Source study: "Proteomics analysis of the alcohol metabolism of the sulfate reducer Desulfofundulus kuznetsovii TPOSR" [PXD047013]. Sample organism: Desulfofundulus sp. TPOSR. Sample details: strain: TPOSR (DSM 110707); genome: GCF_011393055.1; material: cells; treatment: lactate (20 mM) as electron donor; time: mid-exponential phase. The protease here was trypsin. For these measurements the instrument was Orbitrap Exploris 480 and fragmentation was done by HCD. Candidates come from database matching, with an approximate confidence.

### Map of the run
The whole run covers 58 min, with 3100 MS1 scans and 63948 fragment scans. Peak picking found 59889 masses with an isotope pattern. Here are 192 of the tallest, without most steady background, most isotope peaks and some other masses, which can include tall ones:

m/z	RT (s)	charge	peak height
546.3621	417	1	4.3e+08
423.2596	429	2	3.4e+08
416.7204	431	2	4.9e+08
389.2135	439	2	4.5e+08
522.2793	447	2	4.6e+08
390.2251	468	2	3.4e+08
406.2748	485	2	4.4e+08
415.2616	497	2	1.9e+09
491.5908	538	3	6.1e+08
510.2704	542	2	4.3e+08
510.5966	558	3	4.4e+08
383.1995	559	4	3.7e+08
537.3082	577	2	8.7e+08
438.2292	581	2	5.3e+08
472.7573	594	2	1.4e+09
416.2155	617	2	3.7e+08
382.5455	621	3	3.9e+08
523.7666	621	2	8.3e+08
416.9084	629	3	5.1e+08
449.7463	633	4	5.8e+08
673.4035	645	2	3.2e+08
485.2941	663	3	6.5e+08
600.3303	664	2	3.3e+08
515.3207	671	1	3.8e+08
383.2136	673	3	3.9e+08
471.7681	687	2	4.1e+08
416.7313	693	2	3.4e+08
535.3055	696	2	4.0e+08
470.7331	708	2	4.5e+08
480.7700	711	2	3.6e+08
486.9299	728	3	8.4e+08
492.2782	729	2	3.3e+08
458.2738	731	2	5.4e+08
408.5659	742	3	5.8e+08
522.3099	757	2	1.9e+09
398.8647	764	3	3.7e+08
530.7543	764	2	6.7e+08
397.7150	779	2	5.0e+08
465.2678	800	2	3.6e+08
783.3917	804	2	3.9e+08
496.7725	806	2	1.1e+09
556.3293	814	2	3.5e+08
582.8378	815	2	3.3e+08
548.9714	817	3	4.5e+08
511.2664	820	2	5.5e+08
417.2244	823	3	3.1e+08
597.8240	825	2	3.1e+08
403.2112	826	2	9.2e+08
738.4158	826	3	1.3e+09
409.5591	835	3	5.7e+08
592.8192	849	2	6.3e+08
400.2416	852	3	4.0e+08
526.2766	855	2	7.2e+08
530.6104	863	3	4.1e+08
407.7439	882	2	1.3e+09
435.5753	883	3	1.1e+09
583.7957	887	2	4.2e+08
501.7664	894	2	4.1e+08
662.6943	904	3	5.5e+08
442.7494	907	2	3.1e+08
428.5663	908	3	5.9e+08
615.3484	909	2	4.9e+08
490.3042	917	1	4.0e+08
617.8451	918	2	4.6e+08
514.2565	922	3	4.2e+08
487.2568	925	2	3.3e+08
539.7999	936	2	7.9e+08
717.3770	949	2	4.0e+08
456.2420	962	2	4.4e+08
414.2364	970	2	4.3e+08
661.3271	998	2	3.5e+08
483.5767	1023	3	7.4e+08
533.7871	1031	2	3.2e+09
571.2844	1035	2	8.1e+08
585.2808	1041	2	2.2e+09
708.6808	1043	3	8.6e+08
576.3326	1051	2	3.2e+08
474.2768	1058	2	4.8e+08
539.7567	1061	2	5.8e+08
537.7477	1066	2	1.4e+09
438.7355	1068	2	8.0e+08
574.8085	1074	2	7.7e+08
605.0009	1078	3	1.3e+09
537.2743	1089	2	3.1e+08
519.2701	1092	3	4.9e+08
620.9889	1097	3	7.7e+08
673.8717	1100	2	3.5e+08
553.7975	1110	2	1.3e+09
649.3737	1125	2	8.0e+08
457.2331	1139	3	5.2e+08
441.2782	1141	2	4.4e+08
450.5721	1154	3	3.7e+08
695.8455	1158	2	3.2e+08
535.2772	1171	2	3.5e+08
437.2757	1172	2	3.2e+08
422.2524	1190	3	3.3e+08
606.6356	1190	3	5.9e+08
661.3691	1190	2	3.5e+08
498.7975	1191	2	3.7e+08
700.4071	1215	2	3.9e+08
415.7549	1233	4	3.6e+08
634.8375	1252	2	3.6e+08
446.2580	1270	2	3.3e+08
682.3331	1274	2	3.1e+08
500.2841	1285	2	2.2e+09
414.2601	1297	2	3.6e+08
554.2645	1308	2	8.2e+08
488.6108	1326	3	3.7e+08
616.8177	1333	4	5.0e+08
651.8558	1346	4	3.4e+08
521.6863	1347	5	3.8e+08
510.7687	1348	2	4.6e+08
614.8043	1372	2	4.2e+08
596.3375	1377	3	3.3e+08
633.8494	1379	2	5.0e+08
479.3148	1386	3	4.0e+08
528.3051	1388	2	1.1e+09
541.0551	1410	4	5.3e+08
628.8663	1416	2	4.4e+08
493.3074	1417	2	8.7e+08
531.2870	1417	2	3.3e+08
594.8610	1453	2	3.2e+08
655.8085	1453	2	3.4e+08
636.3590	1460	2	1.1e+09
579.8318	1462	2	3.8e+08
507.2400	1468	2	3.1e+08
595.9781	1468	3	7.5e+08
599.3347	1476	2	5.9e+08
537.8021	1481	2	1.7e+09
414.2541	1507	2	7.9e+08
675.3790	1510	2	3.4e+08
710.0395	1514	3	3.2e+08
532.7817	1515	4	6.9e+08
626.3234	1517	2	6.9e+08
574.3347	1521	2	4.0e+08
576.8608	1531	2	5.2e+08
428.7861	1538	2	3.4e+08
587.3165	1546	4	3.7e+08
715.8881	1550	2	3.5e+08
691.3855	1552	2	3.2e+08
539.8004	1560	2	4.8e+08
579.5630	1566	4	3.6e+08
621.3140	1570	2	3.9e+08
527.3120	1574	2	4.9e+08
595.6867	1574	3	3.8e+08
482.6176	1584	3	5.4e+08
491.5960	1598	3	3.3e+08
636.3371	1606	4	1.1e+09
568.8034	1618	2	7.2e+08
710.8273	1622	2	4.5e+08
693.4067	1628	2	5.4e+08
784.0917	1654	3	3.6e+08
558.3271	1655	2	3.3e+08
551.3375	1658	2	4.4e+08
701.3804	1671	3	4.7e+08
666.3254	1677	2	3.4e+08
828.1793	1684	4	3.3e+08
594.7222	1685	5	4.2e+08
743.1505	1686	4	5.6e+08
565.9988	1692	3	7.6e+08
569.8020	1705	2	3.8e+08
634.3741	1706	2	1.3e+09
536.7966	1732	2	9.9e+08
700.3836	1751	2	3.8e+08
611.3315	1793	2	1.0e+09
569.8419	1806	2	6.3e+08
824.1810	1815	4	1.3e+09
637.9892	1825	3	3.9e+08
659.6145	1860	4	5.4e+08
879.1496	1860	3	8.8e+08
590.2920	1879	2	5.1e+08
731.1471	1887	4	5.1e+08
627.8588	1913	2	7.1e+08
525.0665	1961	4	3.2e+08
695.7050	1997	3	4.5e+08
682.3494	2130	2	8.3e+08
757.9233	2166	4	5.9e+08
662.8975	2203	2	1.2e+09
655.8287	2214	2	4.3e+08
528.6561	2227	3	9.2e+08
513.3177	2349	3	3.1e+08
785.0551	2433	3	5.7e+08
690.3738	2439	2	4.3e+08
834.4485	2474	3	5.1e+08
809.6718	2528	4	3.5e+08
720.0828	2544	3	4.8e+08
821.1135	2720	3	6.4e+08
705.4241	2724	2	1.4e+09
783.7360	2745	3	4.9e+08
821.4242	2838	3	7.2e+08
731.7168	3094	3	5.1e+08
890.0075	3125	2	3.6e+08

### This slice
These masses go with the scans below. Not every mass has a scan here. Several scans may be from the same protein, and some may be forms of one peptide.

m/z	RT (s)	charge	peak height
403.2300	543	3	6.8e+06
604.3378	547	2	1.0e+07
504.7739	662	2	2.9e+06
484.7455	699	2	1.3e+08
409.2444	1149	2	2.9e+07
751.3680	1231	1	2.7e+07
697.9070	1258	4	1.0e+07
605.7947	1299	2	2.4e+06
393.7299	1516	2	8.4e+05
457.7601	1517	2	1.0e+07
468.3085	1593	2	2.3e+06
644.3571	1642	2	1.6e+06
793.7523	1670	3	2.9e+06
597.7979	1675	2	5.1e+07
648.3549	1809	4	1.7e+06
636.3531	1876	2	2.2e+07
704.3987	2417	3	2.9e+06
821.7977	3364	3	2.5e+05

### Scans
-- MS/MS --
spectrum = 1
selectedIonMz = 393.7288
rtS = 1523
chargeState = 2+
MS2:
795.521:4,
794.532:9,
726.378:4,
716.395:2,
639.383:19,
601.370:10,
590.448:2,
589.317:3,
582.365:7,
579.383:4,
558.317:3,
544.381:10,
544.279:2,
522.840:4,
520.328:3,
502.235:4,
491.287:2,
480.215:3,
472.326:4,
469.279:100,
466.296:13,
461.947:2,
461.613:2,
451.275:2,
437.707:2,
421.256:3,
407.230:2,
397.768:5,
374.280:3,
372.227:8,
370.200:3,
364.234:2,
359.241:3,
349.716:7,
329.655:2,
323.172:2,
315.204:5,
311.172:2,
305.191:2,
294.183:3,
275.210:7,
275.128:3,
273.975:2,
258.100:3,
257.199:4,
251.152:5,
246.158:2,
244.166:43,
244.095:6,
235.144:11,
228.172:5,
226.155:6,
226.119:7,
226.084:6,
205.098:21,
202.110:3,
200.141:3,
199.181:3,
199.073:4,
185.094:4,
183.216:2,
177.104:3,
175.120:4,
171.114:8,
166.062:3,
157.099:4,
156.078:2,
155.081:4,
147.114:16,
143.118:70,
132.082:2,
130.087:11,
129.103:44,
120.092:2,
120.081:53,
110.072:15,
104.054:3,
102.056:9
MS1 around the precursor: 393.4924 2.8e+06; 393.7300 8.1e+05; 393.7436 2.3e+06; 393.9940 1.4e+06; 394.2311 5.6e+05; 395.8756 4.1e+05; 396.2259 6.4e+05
Sequence: FGIPGAPK
Confidence: secure, 99%
Protein: Probable membrane transporter protein (SAMN02745219_00146, A0A1M6AHI6, Desulfofundulus thermosubterraneus)
Annotation: 120.081 -> immonium F; 129.103 -> y1-H2O; 130.087 -> y1-NH3; 143.118 -> internal GI-CO; 147.114 -> y1; 155.081 -> internal PG; 171.114 -> internal GI; 177.104 -> a2; 205.098 -> b2; 226.119 -> internal PGA; 226.155 -> y2-H2O; 235.144 -> y5++; 244.166 -> y2; 315.204 -> y3; 323.172 -> internal PGAP; 372.227 -> y4; 469.279 -> y5; 582.365 -> y6; 639.383 -> y7

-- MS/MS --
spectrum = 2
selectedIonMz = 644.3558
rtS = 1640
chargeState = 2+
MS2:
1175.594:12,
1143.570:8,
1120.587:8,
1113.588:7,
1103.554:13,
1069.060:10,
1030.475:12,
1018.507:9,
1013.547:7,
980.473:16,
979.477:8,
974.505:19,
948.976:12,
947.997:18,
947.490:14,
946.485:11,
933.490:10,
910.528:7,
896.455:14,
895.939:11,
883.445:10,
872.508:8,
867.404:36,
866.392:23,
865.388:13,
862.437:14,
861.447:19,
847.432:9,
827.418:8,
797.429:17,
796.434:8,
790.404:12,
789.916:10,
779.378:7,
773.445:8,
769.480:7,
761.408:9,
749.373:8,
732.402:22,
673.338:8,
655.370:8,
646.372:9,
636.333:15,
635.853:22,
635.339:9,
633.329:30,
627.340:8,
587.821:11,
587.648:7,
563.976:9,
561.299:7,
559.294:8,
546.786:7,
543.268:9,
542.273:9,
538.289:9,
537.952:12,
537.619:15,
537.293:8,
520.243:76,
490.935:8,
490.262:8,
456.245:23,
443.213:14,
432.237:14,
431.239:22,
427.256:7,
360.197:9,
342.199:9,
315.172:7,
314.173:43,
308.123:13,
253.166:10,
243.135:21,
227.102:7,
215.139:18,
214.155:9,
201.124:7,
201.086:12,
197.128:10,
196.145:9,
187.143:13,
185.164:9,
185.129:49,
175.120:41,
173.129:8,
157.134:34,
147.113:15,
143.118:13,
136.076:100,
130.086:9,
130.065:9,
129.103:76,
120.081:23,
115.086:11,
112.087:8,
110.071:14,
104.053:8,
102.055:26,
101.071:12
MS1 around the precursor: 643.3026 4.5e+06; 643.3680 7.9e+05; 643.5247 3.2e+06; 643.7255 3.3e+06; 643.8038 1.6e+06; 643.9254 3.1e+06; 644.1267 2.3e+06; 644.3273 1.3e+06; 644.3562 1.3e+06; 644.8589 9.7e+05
Sequence: IAELEVLPM[Oxidation]EK
Confidence: probable, 90%
Protein: Redox-sensing transcriptional repressor Rex (rex, A0A1M6L7M0, Desulfofundulus thermosubterraneus)
Annotation: 102.055 -> immonium E; 104.053 -> immonium M; 129.103 -> y1-H2O; 130.086 -> y1-NH3; 147.113 -> y1; 157.134 -> a2; 185.129 -> b2; 314.173 -> b3; 427.256 -> b4; 443.213 -> internal AELE; 456.245 -> y4-CH4SO; 520.243 -> y4; 538.289 -> b5-H2O; 633.329 -> y5; 635.339 -> precursor-H2O++; 655.370 -> b6; 732.402 -> y6; 861.447 -> y7; 910.528 -> y8-CH4SO; 974.505 -> y8; 1103.554 -> y9

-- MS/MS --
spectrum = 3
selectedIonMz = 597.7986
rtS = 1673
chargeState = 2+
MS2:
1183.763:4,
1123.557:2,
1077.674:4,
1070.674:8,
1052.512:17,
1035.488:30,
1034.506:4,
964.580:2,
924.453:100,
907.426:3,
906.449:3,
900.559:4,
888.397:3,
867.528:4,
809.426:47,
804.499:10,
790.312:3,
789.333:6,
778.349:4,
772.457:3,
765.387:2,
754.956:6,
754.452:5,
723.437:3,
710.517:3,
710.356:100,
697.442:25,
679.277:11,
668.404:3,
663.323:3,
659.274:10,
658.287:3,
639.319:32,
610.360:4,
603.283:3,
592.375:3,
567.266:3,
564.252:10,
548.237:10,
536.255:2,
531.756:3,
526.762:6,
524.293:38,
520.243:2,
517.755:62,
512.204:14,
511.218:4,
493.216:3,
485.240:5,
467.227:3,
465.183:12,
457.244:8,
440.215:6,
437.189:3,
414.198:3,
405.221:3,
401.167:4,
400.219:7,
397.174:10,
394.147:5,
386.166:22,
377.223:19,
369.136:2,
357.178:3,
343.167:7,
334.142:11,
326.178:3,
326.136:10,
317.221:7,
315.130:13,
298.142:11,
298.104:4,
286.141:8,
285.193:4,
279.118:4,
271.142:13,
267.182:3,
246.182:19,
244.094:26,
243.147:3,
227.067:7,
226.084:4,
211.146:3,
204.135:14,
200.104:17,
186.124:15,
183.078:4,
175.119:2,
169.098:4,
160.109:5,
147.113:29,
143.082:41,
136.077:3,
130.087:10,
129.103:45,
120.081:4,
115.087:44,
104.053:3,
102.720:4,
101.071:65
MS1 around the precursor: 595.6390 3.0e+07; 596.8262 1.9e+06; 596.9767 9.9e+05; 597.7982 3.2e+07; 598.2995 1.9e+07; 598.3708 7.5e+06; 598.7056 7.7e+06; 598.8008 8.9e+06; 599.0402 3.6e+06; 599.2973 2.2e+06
Sequence: AAQDVADFMVK
Confidence: secure, 99%
Protein: Redox-sensing transcriptional repressor Rex (rex, A0A1M6L7M0, Desulfofundulus thermosubterraneus)
Annotation: 101.071 -> immonium Q; 104.053 -> immonium M; 115.087 -> a2; 120.081 -> immonium F; 129.103 -> y1-H2O; 130.087 -> y1-NH3; 143.082 -> b2; 147.113 -> y1; 200.104 -> internal AQ; 243.147 -> a3; 244.094 -> internal QD; 246.182 -> y2; 271.142 -> b3; 279.118 -> internal FM; 286.141 -> internal DVA; 315.130 -> internal AQD; 334.142 -> internal ADF; 377.223 -> y3; 386.166 -> b4; 394.147 -> internal DFM; 401.167 -> internal DVAD; 405.221 -> y7++; 414.198 -> internal AQDV; 457.244 -> a5; 465.183 -> internal ADFM; 467.227 -> b5-H2O; 485.240 -> b5; 493.216 -> internal DFMV; 517.755 -> y9-H2O++; 524.293 -> y4; 526.762 -> y9++; 639.319 -> y5; 710.356 -> y6; 809.426 -> y7; 906.449 -> y8-H2O; 907.426 -> y8-NH3; 924.453 -> y8; 1034.506 -> y9-H2O; 1035.488 -> y9-NH3; 1052.512 -> y9; 1123.557 -> y10
Likely interfering peptide: GKVDPLIGLKENVIIGK (3+), giving 186.124 -> b2; 204.135 -> y2; 285.193 -> b3; 317.221 -> y3; 400.219 -> b4; 610.360 -> b6; 772.457 -> y7; 900.559 -> y8

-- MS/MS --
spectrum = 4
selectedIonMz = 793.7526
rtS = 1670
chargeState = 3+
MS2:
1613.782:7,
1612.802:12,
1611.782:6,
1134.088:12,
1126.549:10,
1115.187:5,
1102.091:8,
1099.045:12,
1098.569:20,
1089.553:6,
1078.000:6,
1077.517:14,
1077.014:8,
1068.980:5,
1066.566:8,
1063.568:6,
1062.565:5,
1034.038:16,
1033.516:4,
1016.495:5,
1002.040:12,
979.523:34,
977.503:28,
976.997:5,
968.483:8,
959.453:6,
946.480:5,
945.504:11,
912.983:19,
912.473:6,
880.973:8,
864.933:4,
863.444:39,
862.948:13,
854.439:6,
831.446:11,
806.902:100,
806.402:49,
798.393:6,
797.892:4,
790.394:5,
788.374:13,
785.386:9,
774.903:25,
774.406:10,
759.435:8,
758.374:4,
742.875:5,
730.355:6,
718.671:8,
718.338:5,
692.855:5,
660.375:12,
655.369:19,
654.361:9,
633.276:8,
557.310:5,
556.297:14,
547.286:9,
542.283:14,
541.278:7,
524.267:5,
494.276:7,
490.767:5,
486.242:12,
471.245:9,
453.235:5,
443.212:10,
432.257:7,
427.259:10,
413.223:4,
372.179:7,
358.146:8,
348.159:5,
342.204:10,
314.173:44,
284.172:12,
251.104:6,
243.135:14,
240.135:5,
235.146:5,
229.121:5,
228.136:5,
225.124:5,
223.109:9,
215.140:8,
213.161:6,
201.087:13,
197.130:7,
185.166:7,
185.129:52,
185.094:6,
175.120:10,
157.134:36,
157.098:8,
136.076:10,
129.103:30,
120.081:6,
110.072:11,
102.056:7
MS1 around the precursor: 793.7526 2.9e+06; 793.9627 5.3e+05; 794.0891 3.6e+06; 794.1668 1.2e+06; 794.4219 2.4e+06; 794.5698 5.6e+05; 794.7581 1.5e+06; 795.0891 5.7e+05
Compared with scan 2, this peptide measures about 1091.54 Da heavier. The peaks in common include scan 2's b2, b3, b4 and b6. Moved by the same mass: that scan's y4 to 1611.782 (y13 here).
Sequence: IAELEVLPMEKM[Oxidation]PEVIQEHK
Confidence: probable, 90%
Other contenders: IAELEVLPM[Oxidation]EKMPEVIQEHK [outside chance, 10%]
These differ only in where the modification sits.
Protein: Redox-sensing transcriptional repressor Rex (rex, A0A1M6L7M0, Desulfofundulus thermosubterraneus)
Annotation (best match): 102.056 -> immonium E; 110.072 -> immonium H; 129.103 -> y1-H2O; 157.134 -> a2; 185.129 -> b2; 284.172 -> y2; 314.173 -> b3; 342.204 -> internal LEV; 358.146 -> internal PME; 372.179 -> internal ELE; 427.259 -> b4; 443.212 -> internal AELE; 471.245 -> internal ELEV; 486.242 -> internal PMEK; 541.278 -> y4; 556.297 -> b5; 633.276 -> internal PMEKM[Oxidation]; 654.361 -> y5; 655.369 -> b6; 797.892 -> y13-NH3++; 798.393 -> y13-NH3++ iso1; 806.402 -> y13++; 854.439 -> b15-H2O++; 862.948 -> y14++; 863.444 -> b15++; 912.473 -> y15++; 968.483 -> y16-NH3++; 976.997 -> y16++; 979.523 -> y8; 1062.565 -> y9-CH4SO; 1063.568 -> y9-CH4SO iso1; 1089.553 -> y18-NH3++; 1126.549 -> y9; 1611.782 -> y13

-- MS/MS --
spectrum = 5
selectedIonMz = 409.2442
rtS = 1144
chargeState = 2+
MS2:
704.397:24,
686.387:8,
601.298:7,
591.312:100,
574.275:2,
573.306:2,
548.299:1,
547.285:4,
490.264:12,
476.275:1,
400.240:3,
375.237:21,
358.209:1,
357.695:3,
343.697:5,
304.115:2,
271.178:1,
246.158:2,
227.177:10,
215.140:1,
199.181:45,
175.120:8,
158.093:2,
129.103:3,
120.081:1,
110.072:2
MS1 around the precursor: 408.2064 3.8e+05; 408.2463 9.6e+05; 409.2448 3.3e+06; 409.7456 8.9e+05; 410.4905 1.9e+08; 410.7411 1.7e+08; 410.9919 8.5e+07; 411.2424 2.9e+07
Sequence: LLTDSIR
Confidence: secure, 98%
Protein: Probable membrane transporter protein (SAMN02745219_00146, A0A1M6AHI6, Desulfofundulus thermosubterraneus)
Annotation: 158.093 -> y1-NH3; 175.120 -> y1; 199.181 -> a2; 215.140 -> internal LT; 227.177 -> b2; 271.178 -> y2-NH3; 304.115 -> internal TDS; 343.697 -> y6-H2O++; 358.209 -> y3-NH3; 375.237 -> y3; 400.240 -> precursor-H2O++; 490.264 -> y4; 573.306 -> y5-H2O; 591.312 -> y5; 686.387 -> y6-H2O; 704.397 -> y6

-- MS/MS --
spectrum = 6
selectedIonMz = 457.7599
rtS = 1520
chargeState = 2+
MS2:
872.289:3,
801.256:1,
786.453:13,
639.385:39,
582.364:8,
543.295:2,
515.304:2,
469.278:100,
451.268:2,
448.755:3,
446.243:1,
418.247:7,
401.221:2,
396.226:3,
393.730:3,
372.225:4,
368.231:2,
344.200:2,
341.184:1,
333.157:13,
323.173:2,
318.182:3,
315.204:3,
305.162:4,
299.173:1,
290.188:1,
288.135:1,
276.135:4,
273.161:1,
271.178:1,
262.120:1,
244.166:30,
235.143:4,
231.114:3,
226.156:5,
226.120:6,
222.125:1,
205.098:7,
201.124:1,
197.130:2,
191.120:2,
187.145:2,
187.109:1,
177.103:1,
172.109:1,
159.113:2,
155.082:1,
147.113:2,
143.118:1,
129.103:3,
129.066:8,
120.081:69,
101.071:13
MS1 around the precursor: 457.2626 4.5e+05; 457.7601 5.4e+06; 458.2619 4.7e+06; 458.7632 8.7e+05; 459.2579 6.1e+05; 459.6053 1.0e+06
Compared with scan 1, this peptide measures about 128.06 Da heavier. The two peak together, so the shorter may have broken off the longer in the ion source. The peaks in common include that scan's y1, y2, y3, y4, y5, y5++, y6 and y7. Shifted by that mass: that scan's b2 to 333.157 (b4 here).
Sequence: GAFGIPGAPK
Confidence: secure, 99%
Protein: Probable membrane transporter protein (SAMN02745219_00146, A0A1M6AHI6, Desulfofundulus thermosubterraneus)
Annotation: 101.071 -> a2; 120.081 -> immonium F; 129.066 -> b2; 129.103 -> y1-H2O; 147.113 -> y1; 155.082 -> internal PG; 177.103 -> internal FG-CO; 205.098 -> internal FG; 226.120 -> internal PGA; 226.156 -> y2-H2O; 235.143 -> y5++; 244.166 -> y2; 276.135 -> b3; 305.162 -> a4; 315.204 -> y3; 318.182 -> internal FGI; 323.173 -> internal PGAP; 333.157 -> b4; 372.225 -> y4; 393.730 -> y8++; 418.247 -> a5; 446.243 -> b5; 448.755 -> precursor-H2O++; 469.278 -> y5; 543.295 -> b6; 582.364 -> y6; 639.385 -> y7; 786.453 -> y8

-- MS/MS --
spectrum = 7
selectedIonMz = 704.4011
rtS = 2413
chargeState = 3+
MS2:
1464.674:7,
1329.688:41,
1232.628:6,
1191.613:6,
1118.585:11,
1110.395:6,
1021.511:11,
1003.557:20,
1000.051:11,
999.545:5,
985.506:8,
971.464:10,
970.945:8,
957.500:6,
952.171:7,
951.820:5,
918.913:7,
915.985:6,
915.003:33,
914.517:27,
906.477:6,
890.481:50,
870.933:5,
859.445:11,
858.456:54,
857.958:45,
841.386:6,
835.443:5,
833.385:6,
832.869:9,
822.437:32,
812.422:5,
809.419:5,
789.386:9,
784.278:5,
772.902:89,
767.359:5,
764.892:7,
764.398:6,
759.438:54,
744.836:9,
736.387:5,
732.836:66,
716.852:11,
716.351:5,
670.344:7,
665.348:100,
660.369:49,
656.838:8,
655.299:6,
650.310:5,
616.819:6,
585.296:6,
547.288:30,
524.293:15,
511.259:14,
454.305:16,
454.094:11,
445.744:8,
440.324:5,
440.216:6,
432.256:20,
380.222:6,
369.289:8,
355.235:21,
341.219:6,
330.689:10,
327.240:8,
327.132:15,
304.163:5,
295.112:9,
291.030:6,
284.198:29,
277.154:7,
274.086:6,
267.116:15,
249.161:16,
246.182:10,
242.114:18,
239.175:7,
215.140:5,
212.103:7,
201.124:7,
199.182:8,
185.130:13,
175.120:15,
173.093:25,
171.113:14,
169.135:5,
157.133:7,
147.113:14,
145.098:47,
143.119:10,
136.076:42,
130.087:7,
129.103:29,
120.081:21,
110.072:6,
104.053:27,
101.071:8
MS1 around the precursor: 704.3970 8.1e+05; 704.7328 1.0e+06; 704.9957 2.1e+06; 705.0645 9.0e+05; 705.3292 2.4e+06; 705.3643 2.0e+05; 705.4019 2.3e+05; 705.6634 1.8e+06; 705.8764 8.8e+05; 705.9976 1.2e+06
Relative to scan 3, this peptide measures about 916.60 Da heavier. The peaks in common include scan 3's y1, y2, y4 and y7.
Sequence: IGIIAVPPRAAQDVADFMVK
Confidence: secure, 99%
Protein: Redox-sensing transcriptional repressor Rex (rex, A0A1M6L7M0, Desulfofundulus thermosubterraneus)
Annotation: 101.071 -> immonium Q; 104.053 -> immonium M; 120.081 -> immonium F; 129.103 -> y1-H2O; 130.087 -> y1-NH3; 143.119 -> a2; 147.113 -> y1; 171.113 -> b2; 246.182 -> y2; 284.198 -> b3; 355.235 -> internal GIIA; 524.293 -> y4; 772.902 -> y14++; 809.419 -> y7; 822.437 -> y15++; 857.958 -> y16++; 858.456 -> y16++ iso1; 999.545 -> y19++; 1000.051 -> y19++ iso1

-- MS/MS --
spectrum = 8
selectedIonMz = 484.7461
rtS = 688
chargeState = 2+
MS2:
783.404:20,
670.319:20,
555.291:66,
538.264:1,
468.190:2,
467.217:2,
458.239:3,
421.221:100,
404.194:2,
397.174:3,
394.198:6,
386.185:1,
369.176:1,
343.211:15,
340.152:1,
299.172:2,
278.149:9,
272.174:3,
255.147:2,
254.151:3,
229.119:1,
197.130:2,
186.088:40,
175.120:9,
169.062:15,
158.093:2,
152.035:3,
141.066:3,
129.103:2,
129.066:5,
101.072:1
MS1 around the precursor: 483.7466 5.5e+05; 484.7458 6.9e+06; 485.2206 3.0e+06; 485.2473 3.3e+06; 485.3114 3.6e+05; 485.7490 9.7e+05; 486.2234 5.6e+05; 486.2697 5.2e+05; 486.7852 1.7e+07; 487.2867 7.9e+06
Sequence: GQIDPDAPR
Confidence: secure, 99%
Protein: Probable membrane transporter protein (SAMN02745219_00146, A0A1M6AHI6, Desulfofundulus thermosubterraneus)
Annotation: 101.072 -> immonium Q; 158.093 -> a2; 169.062 -> b2-NH3; 175.120 -> y1; 186.088 -> b2; 229.119 -> internal ID; 255.147 -> y2-NH3; 272.174 -> y2; 278.149 -> y5++; 299.172 -> b3; 343.211 -> y3; 397.174 -> b4-NH3; 458.239 -> y4; 538.264 -> y5-NH3; 555.291 -> y5; 670.319 -> y6; 783.404 -> y7

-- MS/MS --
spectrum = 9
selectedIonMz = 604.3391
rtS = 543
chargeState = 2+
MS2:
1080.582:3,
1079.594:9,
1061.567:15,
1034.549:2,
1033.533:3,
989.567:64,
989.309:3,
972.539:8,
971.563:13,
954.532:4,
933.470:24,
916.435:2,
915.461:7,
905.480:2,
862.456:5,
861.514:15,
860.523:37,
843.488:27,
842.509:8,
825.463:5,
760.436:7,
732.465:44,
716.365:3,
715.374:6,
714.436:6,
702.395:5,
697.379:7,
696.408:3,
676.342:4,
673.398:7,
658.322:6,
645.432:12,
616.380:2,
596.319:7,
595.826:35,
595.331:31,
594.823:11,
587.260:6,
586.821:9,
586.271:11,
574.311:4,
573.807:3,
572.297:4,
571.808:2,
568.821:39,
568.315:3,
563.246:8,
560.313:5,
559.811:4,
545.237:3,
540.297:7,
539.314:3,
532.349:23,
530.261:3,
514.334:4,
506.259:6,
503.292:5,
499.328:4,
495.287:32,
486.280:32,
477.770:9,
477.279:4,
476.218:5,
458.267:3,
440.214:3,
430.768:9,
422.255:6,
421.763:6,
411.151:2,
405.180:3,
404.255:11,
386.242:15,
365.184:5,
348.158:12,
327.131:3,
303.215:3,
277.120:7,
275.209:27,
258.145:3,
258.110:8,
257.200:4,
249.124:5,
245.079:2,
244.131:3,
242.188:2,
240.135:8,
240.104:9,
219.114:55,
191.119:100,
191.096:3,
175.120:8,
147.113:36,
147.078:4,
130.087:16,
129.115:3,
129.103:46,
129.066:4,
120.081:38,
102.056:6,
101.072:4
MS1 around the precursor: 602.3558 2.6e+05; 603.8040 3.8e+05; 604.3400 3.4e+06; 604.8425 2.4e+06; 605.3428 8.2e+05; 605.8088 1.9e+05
Sequence: AFEQSIKEKK
Confidence: secure, 99%
Protein: Probable membrane transporter protein (SAMN02745219_00146, A0A1M6AHI6, Desulfofundulus thermosubterraneus)
Annotation: 101.072 -> immonium Q; 102.056 -> immonium E; 120.081 -> immonium F; 129.103 -> y1-H2O; 130.087 -> y1-NH3; 147.113 -> y1; 191.119 -> a2; 219.114 -> b2; 240.135 -> internal KE-H2O; 242.188 -> internal IK; 249.124 -> internal FE-CO; 257.200 -> y2-H2O; 258.110 -> internal EQ; 258.145 -> internal KE; 275.209 -> y2; 277.120 -> internal FE; 348.158 -> b3; 386.242 -> y3-H2O; 404.255 -> y3; 405.180 -> internal FEQ; 421.763 -> y7-H2O++; 422.255 -> y7-NH3++; 430.768 -> y7++; 458.267 -> internal SIKE; 476.218 -> b4; 486.280 -> y8-H2O++; 495.287 -> y8++; 499.328 -> internal IKEK; 514.334 -> y4-H2O; 532.349 -> y4; 545.237 -> b5-H2O; 559.811 -> y9-H2O++; 560.313 -> y9-NH3++; 563.246 -> b5; 568.821 -> y9++; 595.331 -> precursor-H2O++; 595.826 -> precursor-NH3++; 645.432 -> y5; 658.322 -> b6-H2O; 732.465 -> y6; 842.509 -> y7-H2O; 860.523 -> y7; 905.480 -> a8; 915.461 -> b8-H2O; 933.470 -> b8; 971.563 -> y8-H2O; 972.539 -> y8-NH3; 989.567 -> y8; 1061.567 -> b9

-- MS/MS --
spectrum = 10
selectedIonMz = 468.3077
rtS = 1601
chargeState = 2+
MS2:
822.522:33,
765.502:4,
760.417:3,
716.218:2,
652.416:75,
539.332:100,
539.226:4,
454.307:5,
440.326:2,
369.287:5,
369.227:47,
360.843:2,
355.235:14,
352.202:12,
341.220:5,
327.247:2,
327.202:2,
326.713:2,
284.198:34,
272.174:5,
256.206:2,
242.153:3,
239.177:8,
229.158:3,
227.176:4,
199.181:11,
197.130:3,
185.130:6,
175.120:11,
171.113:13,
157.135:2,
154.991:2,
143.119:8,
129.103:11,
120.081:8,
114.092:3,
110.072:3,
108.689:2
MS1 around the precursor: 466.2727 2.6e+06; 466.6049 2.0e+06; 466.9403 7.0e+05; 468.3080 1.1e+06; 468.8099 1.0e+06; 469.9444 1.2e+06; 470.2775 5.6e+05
Sequence: IGIIAVPPR
Confidence: secure, 99%
Protein: Redox-sensing transcriptional repressor Rex (rex, A0A1M6L7M0, Desulfofundulus thermosubterraneus)
Annotation: 143.119 -> a2; 157.135 -> internal IA-CO; 171.113 -> b2; 175.120 -> y1; 185.130 -> internal IA; 197.130 -> internal VP; 199.181 -> internal II-CO; 227.176 -> internal II; 256.206 -> a3; 272.174 -> y2; 284.198 -> b3; 326.713 -> y6++; 352.202 -> y3-NH3; 355.235 -> internal GIIA; 369.227 -> y3; 539.332 -> y5; 652.416 -> y6; 765.502 -> y7; 822.522 -> y8

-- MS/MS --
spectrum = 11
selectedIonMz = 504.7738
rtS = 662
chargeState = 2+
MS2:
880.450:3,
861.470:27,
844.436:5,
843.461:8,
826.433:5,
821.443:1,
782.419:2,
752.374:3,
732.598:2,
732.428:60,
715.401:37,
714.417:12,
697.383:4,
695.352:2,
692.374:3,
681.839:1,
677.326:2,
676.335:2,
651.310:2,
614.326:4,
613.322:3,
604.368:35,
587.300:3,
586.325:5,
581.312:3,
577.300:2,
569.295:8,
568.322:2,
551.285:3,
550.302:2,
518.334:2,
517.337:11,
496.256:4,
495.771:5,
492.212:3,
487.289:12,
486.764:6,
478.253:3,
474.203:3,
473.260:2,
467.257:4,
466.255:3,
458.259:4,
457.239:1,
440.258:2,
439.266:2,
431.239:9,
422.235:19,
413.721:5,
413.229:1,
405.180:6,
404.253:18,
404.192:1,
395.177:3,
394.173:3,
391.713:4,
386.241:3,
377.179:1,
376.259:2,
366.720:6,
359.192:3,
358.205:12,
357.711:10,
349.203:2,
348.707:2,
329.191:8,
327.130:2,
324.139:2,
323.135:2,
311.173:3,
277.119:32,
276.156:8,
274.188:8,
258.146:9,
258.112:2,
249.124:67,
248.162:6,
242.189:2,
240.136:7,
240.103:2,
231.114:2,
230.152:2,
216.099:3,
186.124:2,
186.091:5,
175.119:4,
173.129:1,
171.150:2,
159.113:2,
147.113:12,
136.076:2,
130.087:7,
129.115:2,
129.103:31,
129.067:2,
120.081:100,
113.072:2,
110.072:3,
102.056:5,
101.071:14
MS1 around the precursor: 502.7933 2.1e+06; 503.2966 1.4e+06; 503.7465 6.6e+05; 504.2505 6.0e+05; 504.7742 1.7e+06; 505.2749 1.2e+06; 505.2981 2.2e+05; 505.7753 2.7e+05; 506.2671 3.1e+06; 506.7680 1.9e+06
Sequence: FEQSIKEK
Confidence: secure, 99%
Protein: Probable membrane transporter protein (SAMN02745219_00146, A0A1M6AHI6, Desulfofundulus thermosubterraneus)
Annotation: 101.071 -> immonium Q; 102.056 -> immonium E; 120.081 -> immonium F; 129.103 -> y1-H2O; 130.087 -> y1-NH3; 147.113 -> y1; 216.099 -> internal QS; 242.189 -> internal IK; 249.124 -> a2; 258.112 -> internal EQ; 258.146 -> y2-H2O; 276.156 -> y2; 277.119 -> b2; 357.711 -> y6-H2O++; 358.205 -> y6-NH3++; 366.720 -> y6++; 386.241 -> y3-H2O; 404.253 -> y3; 405.180 -> b3; 422.235 -> y7-H2O++; 431.239 -> y7++; 474.203 -> b4-H2O; 492.212 -> b4; 495.771 -> precursor-H2O++; 496.256 -> precursor-NH3++; 517.337 -> y4; 604.368 -> y5; 714.417 -> y6-H2O; 715.401 -> y6-NH3; 732.428 -> y6; 843.461 -> y7-H2O; 861.470 -> y7

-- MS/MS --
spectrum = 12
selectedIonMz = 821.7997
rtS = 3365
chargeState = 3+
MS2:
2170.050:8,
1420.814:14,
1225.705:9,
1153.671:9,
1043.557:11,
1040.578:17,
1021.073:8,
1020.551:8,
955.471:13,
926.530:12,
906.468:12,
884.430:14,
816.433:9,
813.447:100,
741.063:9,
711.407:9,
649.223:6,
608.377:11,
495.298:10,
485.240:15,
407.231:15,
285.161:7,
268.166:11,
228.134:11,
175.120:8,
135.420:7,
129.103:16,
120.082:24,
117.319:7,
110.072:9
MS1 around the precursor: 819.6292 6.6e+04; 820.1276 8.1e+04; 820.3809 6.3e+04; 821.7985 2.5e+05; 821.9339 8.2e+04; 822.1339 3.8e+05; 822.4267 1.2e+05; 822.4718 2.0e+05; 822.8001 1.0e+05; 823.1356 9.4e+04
Sequence: NGLEAILNFAPVALNLPEGIEIR
Confidence: probable, 90%
Protein: Redox-sensing transcriptional repressor Rex (rex, A0A1M6L7M0, Desulfofundulus thermosubterraneus)
Annotation: 120.082 -> immonium F; 175.120 -> y1; 228.134 -> internal LN; 268.166 -> internal APV; 285.161 -> b3; 407.231 -> y7++; 485.240 -> b5; 495.298 -> internal PVALN; 608.377 -> internal PVALNL; 711.407 -> b7; 813.447 -> y7; 926.530 -> y8; 955.471 -> b9-NH3; 1040.578 -> y9; 1043.557 -> b10; 1153.671 -> y10; 1420.814 -> y13

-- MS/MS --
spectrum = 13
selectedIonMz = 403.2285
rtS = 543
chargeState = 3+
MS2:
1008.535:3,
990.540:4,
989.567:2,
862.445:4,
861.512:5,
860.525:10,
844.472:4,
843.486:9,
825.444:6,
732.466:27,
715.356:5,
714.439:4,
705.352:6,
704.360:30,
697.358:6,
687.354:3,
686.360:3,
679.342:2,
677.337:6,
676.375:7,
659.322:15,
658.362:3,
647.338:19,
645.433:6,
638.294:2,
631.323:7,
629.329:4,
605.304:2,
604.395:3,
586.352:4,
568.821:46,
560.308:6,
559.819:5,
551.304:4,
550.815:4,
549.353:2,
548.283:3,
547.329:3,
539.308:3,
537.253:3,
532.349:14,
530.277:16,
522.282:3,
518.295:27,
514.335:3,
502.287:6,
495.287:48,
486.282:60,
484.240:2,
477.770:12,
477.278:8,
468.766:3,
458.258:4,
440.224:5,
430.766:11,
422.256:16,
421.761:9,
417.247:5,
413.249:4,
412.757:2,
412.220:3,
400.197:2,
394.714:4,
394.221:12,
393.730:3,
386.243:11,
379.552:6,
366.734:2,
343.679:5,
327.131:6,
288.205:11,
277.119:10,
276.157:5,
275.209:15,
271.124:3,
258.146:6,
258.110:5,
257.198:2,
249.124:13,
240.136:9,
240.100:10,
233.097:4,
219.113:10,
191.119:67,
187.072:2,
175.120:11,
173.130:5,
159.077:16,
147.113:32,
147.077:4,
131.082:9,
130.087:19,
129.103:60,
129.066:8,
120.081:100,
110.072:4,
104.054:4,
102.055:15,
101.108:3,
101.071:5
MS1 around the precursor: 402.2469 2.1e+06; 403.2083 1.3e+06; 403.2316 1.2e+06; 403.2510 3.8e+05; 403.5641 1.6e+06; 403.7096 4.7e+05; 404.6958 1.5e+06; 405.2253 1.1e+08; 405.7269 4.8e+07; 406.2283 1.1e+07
Same neutral mass as scan 9, at another charge and at about the same time. Shared peaks include scan 9's y4, y5, y6, y7, y7++, y8, y8++ and y9++.
Sequence: AFEQSIKEKK
Confidence: secure, 99%
Protein: Probable membrane transporter protein (SAMN02745219_00146, A0A1M6AHI6, Desulfofundulus thermosubterraneus)
Annotation: 101.071 -> immonium Q; 101.108 -> immonium K; 102.055 -> immonium E; 120.081 -> immonium F; 129.103 -> y1-H2O; 130.087 -> y1-NH3; 147.113 -> y1; 191.119 -> a2; 219.113 -> b2; 240.100 -> internal EQ-H2O; 240.136 -> internal KE-H2O; 249.124 -> internal FE-CO; 257.198 -> y2-H2O; 258.110 -> internal EQ; 258.146 -> internal KE; 275.209 -> y2; 277.119 -> internal FE; 366.734 -> y6++; 379.552 -> y9+++; 386.243 -> y3-H2O; 421.761 -> y7-H2O++; 422.256 -> y7-NH3++; 430.766 -> y7++; 486.282 -> y8-H2O++; 495.287 -> y8++; 514.335 -> y4-H2O; 522.282 -> b9-H2O++; 532.349 -> y4; 559.819 -> y9-H2O++; 560.308 -> y9-NH3++; 568.821 -> y9++; 645.433 -> y5; 732.466 -> y6; 860.525 -> y7; 989.567 -> y8
Likely interfering peptide: TGETEIR (2+), giving 159.077 -> b2; 175.120 -> y1; 288.205 -> y2; 417.247 -> y3; 518.295 -> y4; 647.338 -> y5; 704.360 -> y6

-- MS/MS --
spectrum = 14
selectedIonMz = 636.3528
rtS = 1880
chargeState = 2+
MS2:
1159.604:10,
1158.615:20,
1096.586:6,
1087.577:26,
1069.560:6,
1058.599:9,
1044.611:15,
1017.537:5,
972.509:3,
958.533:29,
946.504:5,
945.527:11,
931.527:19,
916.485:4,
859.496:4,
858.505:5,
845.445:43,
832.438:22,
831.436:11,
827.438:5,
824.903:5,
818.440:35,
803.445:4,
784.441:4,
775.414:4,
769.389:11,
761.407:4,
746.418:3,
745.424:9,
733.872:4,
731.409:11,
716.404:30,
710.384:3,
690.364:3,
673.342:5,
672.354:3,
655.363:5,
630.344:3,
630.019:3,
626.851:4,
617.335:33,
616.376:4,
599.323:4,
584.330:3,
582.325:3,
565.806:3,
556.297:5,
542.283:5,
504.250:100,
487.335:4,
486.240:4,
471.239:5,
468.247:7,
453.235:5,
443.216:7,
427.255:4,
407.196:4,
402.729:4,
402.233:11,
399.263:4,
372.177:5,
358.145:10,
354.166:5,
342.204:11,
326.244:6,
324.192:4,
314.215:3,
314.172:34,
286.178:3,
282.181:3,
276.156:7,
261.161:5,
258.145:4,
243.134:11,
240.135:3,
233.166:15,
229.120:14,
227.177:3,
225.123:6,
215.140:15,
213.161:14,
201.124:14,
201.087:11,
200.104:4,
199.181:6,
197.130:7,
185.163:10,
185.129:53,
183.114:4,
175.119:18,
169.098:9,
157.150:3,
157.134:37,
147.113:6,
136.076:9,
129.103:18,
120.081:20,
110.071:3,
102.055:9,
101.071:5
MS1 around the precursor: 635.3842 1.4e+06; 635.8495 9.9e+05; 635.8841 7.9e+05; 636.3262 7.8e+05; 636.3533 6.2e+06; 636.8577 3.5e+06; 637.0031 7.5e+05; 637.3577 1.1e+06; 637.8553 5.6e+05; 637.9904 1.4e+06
Against scan 2, the neutral mass is about 16.01 Da lighter. The peaks in common include that scan's b2, b3, b4, b6 and y1. Moved by the same mass: that scan's y4 to 504.250, y5 to 617.335, y6 to 716.404, y7 to 845.445.
Sequence: IAELEVLPMEK
Confidence: secure, 99%
Protein: Redox-sensing transcriptional repressor Rex (rex, A0A1M6L7M0, Desulfofundulus thermosubterraneus)
Annotation: 102.055 -> immonium E; 129.103 -> y1-H2O; 147.113 -> y1; 157.134 -> a2; 185.129 -> b2; 201.087 -> internal AE; 201.124 -> internal EV-CO; 213.161 -> internal VL; 215.140 -> internal EL-CO; 225.123 -> internal EL-H2O; 229.120 -> internal EV; 243.134 -> internal EL; 258.145 -> y2-H2O; 276.156 -> y2; 286.178 -> a3; 314.172 -> b3; 324.192 -> internal LEV-H2O; 342.204 -> internal LEV; 354.166 -> internal ELE-H2O; 358.145 -> internal PME; 372.177 -> internal ELE; 399.263 -> a4; 407.196 -> y3; 427.255 -> b4; 443.216 -> internal AELE; 486.240 -> y4-H2O; 504.250 -> y4; 556.297 -> b5; 599.323 -> y5-H2O; 617.335 -> y5; 655.363 -> b6; 716.404 -> y6; 827.438 -> y7-H2O; 845.445 -> y7; 958.533 -> y8; 1069.560 -> y9-H2O; 1087.577 -> y9; 1158.615 -> y10

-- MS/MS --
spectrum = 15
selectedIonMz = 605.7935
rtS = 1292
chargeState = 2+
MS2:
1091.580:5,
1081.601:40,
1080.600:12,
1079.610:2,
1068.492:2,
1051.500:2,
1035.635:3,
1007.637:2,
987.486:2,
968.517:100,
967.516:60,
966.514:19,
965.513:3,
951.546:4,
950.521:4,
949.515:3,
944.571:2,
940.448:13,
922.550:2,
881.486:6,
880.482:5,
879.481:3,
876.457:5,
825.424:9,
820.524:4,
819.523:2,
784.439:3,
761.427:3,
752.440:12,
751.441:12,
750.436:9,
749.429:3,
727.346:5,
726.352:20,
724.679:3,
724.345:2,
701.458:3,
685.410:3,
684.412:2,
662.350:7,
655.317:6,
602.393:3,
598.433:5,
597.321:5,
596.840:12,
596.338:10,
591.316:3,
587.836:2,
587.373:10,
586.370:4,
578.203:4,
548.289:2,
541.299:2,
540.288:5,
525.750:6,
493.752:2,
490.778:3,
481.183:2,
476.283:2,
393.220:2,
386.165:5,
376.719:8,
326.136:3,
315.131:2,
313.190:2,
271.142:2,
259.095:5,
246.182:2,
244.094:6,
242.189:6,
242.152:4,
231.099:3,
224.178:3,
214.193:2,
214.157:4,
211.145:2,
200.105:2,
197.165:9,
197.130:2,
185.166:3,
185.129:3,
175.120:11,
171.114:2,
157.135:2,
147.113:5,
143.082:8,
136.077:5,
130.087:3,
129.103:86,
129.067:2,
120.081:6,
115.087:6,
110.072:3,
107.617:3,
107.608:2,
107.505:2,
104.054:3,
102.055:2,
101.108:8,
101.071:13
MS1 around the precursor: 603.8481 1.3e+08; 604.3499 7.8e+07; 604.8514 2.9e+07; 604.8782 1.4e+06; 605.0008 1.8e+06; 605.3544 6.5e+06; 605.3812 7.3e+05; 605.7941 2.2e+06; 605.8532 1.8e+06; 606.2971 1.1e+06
Relative to scan 3, the neutral mass is about 15.99 Da heavier. Shared peaks include that scan's b2, b3, b4, y1 and y2. Shifted by that mass: that scan's y3 to 393.220, y4 to 540.288, y5 to 655.317, y6 to 726.352, y7 to 825.424.
Sequence: AAQDVADFM[Oxidation]VK
Confidence: probable, 90%
Protein: Redox-sensing transcriptional repressor Rex (rex, A0A1M6L7M0, Desulfofundulus thermosubterraneus)
Annotation: 101.071 -> immonium Q; 101.108 -> immonium K; 104.054 -> immonium M; 115.087 -> a2; 120.081 -> immonium F; 129.103 -> y1-H2O; 130.087 -> y1-NH3; 143.082 -> b2; 147.113 -> y1; 246.182 -> y2; 271.142 -> b3; 386.165 -> b4; 393.220 -> y3; 525.750 -> y9-H2O++; 540.288 -> y4; 591.316 -> y5-CH4SO; 655.317 -> y5; 662.350 -> y6-CH4SO; 726.352 -> y6; 761.427 -> y7-CH4SO; 825.424 -> y7; 940.448 -> y8; 1068.492 -> y9

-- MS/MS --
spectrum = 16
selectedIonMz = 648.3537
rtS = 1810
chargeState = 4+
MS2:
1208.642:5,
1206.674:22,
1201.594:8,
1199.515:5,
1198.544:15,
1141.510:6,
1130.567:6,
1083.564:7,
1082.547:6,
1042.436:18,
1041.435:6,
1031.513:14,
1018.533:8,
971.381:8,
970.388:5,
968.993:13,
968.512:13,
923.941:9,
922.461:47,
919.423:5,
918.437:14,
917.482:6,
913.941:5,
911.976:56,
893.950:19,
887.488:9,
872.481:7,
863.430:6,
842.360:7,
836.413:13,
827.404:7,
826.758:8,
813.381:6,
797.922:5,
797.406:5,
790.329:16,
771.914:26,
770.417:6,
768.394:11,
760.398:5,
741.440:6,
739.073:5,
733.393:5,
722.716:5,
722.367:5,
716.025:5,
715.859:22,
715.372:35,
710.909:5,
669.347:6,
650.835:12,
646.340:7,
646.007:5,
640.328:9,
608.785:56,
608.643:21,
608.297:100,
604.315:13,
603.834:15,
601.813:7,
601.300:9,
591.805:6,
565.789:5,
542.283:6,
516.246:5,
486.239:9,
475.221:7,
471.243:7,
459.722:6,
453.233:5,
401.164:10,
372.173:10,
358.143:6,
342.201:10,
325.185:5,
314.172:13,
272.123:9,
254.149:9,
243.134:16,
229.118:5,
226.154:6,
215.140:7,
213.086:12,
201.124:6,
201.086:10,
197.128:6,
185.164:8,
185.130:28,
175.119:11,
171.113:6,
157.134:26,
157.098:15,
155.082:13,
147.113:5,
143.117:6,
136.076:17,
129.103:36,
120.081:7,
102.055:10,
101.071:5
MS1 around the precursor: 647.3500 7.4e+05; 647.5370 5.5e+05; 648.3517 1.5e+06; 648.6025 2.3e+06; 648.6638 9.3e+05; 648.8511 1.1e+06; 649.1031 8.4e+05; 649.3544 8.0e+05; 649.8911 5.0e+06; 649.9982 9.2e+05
Relative to scan 4, the neutral mass is about 211.15 Da heavier. Recurring here: scan 4's b2 and b3. Shifted by that mass, divided by the ion's charge: that scan's y14++ to 968.512 (y16++ here), y16++ to 1082.547 (y18++ here).
Sequence: IAELEVLPMEKMPEVIQEHKAR
Confidence: secure, 99%
Protein: Redox-sensing transcriptional repressor Rex (rex, A0A1M6L7M0, Desulfofundulus thermosubterraneus)
Annotation: 101.071 -> immonium Q; 102.055 -> immonium E; 157.134 -> a2; 175.119 -> y1; 185.130 -> b2; 314.172 -> b3; 342.201 -> internal LEV; 358.143 -> internal PME; 372.173 -> internal ELE; 471.243 -> internal ELEV; 486.239 -> internal PMEK; 603.834 -> y10++; 646.007 -> y16+++; 646.340 -> y16+++ iso1; 669.347 -> y11++; 733.393 -> y12++; 797.406 -> b14-NH3++; 797.922 -> y13++; 863.430 -> y14++; 911.976 -> b16++; 968.512 -> y16++; 1031.513 -> b18-H2O++; 1082.547 -> y18++; 1206.674 -> y10; 1208.642 -> b21++

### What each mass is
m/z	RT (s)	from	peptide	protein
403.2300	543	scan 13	AFEQSIKEKK	Probable membrane transporter protein (A0A1M6AHI6)
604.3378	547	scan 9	AFEQSIKEKK	Probable membrane transporter protein (A0A1M6AHI6)
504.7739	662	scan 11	FEQSIKEK	Probable membrane transporter protein (A0A1M6AHI6)
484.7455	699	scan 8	GQIDPDAPR	Probable membrane transporter protein (A0A1M6AHI6)
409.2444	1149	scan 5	LLTDSIR	Probable membrane transporter protein (A0A1M6AHI6)
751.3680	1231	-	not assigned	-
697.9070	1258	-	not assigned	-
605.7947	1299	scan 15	AAQDVADFM[Oxidation]VK	rex
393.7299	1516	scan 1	FGIPGAPK	Probable membrane transporter protein (A0A1M6AHI6)
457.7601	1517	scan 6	GAFGIPGAPK	Probable membrane transporter protein (A0A1M6AHI6)
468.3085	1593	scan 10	IGIIAVPPR	rex
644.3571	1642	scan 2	IAELEVLPM[Oxidation]EK	rex
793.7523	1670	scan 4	IAELEVLPMEKM[Oxidation]PEVIQEHK (site uncertain)	rex
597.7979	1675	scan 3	AAQDVADFMVK	rex
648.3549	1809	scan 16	IAELEVLPMEKMPEVIQEHKAR	rex
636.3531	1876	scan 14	IAELEVLPMEK	rex
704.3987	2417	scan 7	IGIIAVPPRAAQDVADFMVK	rex
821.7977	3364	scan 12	NGLEAILNFAPVALNLPEGIEIR	rex

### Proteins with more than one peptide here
- Scans 1, 5, 6, 8, 9, 11 and 13: 6 peptides of Probable membrane transporter protein (SAMN02745219_00146, A0A1M6AHI6, Desulfofundulus thermosubterraneus). These scans cover residues 67-85, 140-146 and 238-247 of its 403 residues.
- Scans 2, 3, 4, 7, 10, 12, 14, 15 and 16: 7 peptides of Redox-sensing transcriptional repressor Rex (rex, A0A1M6L7M0, Desulfofundulus thermosubterraneus). These scans cover residues 126-190 of its 213 residues.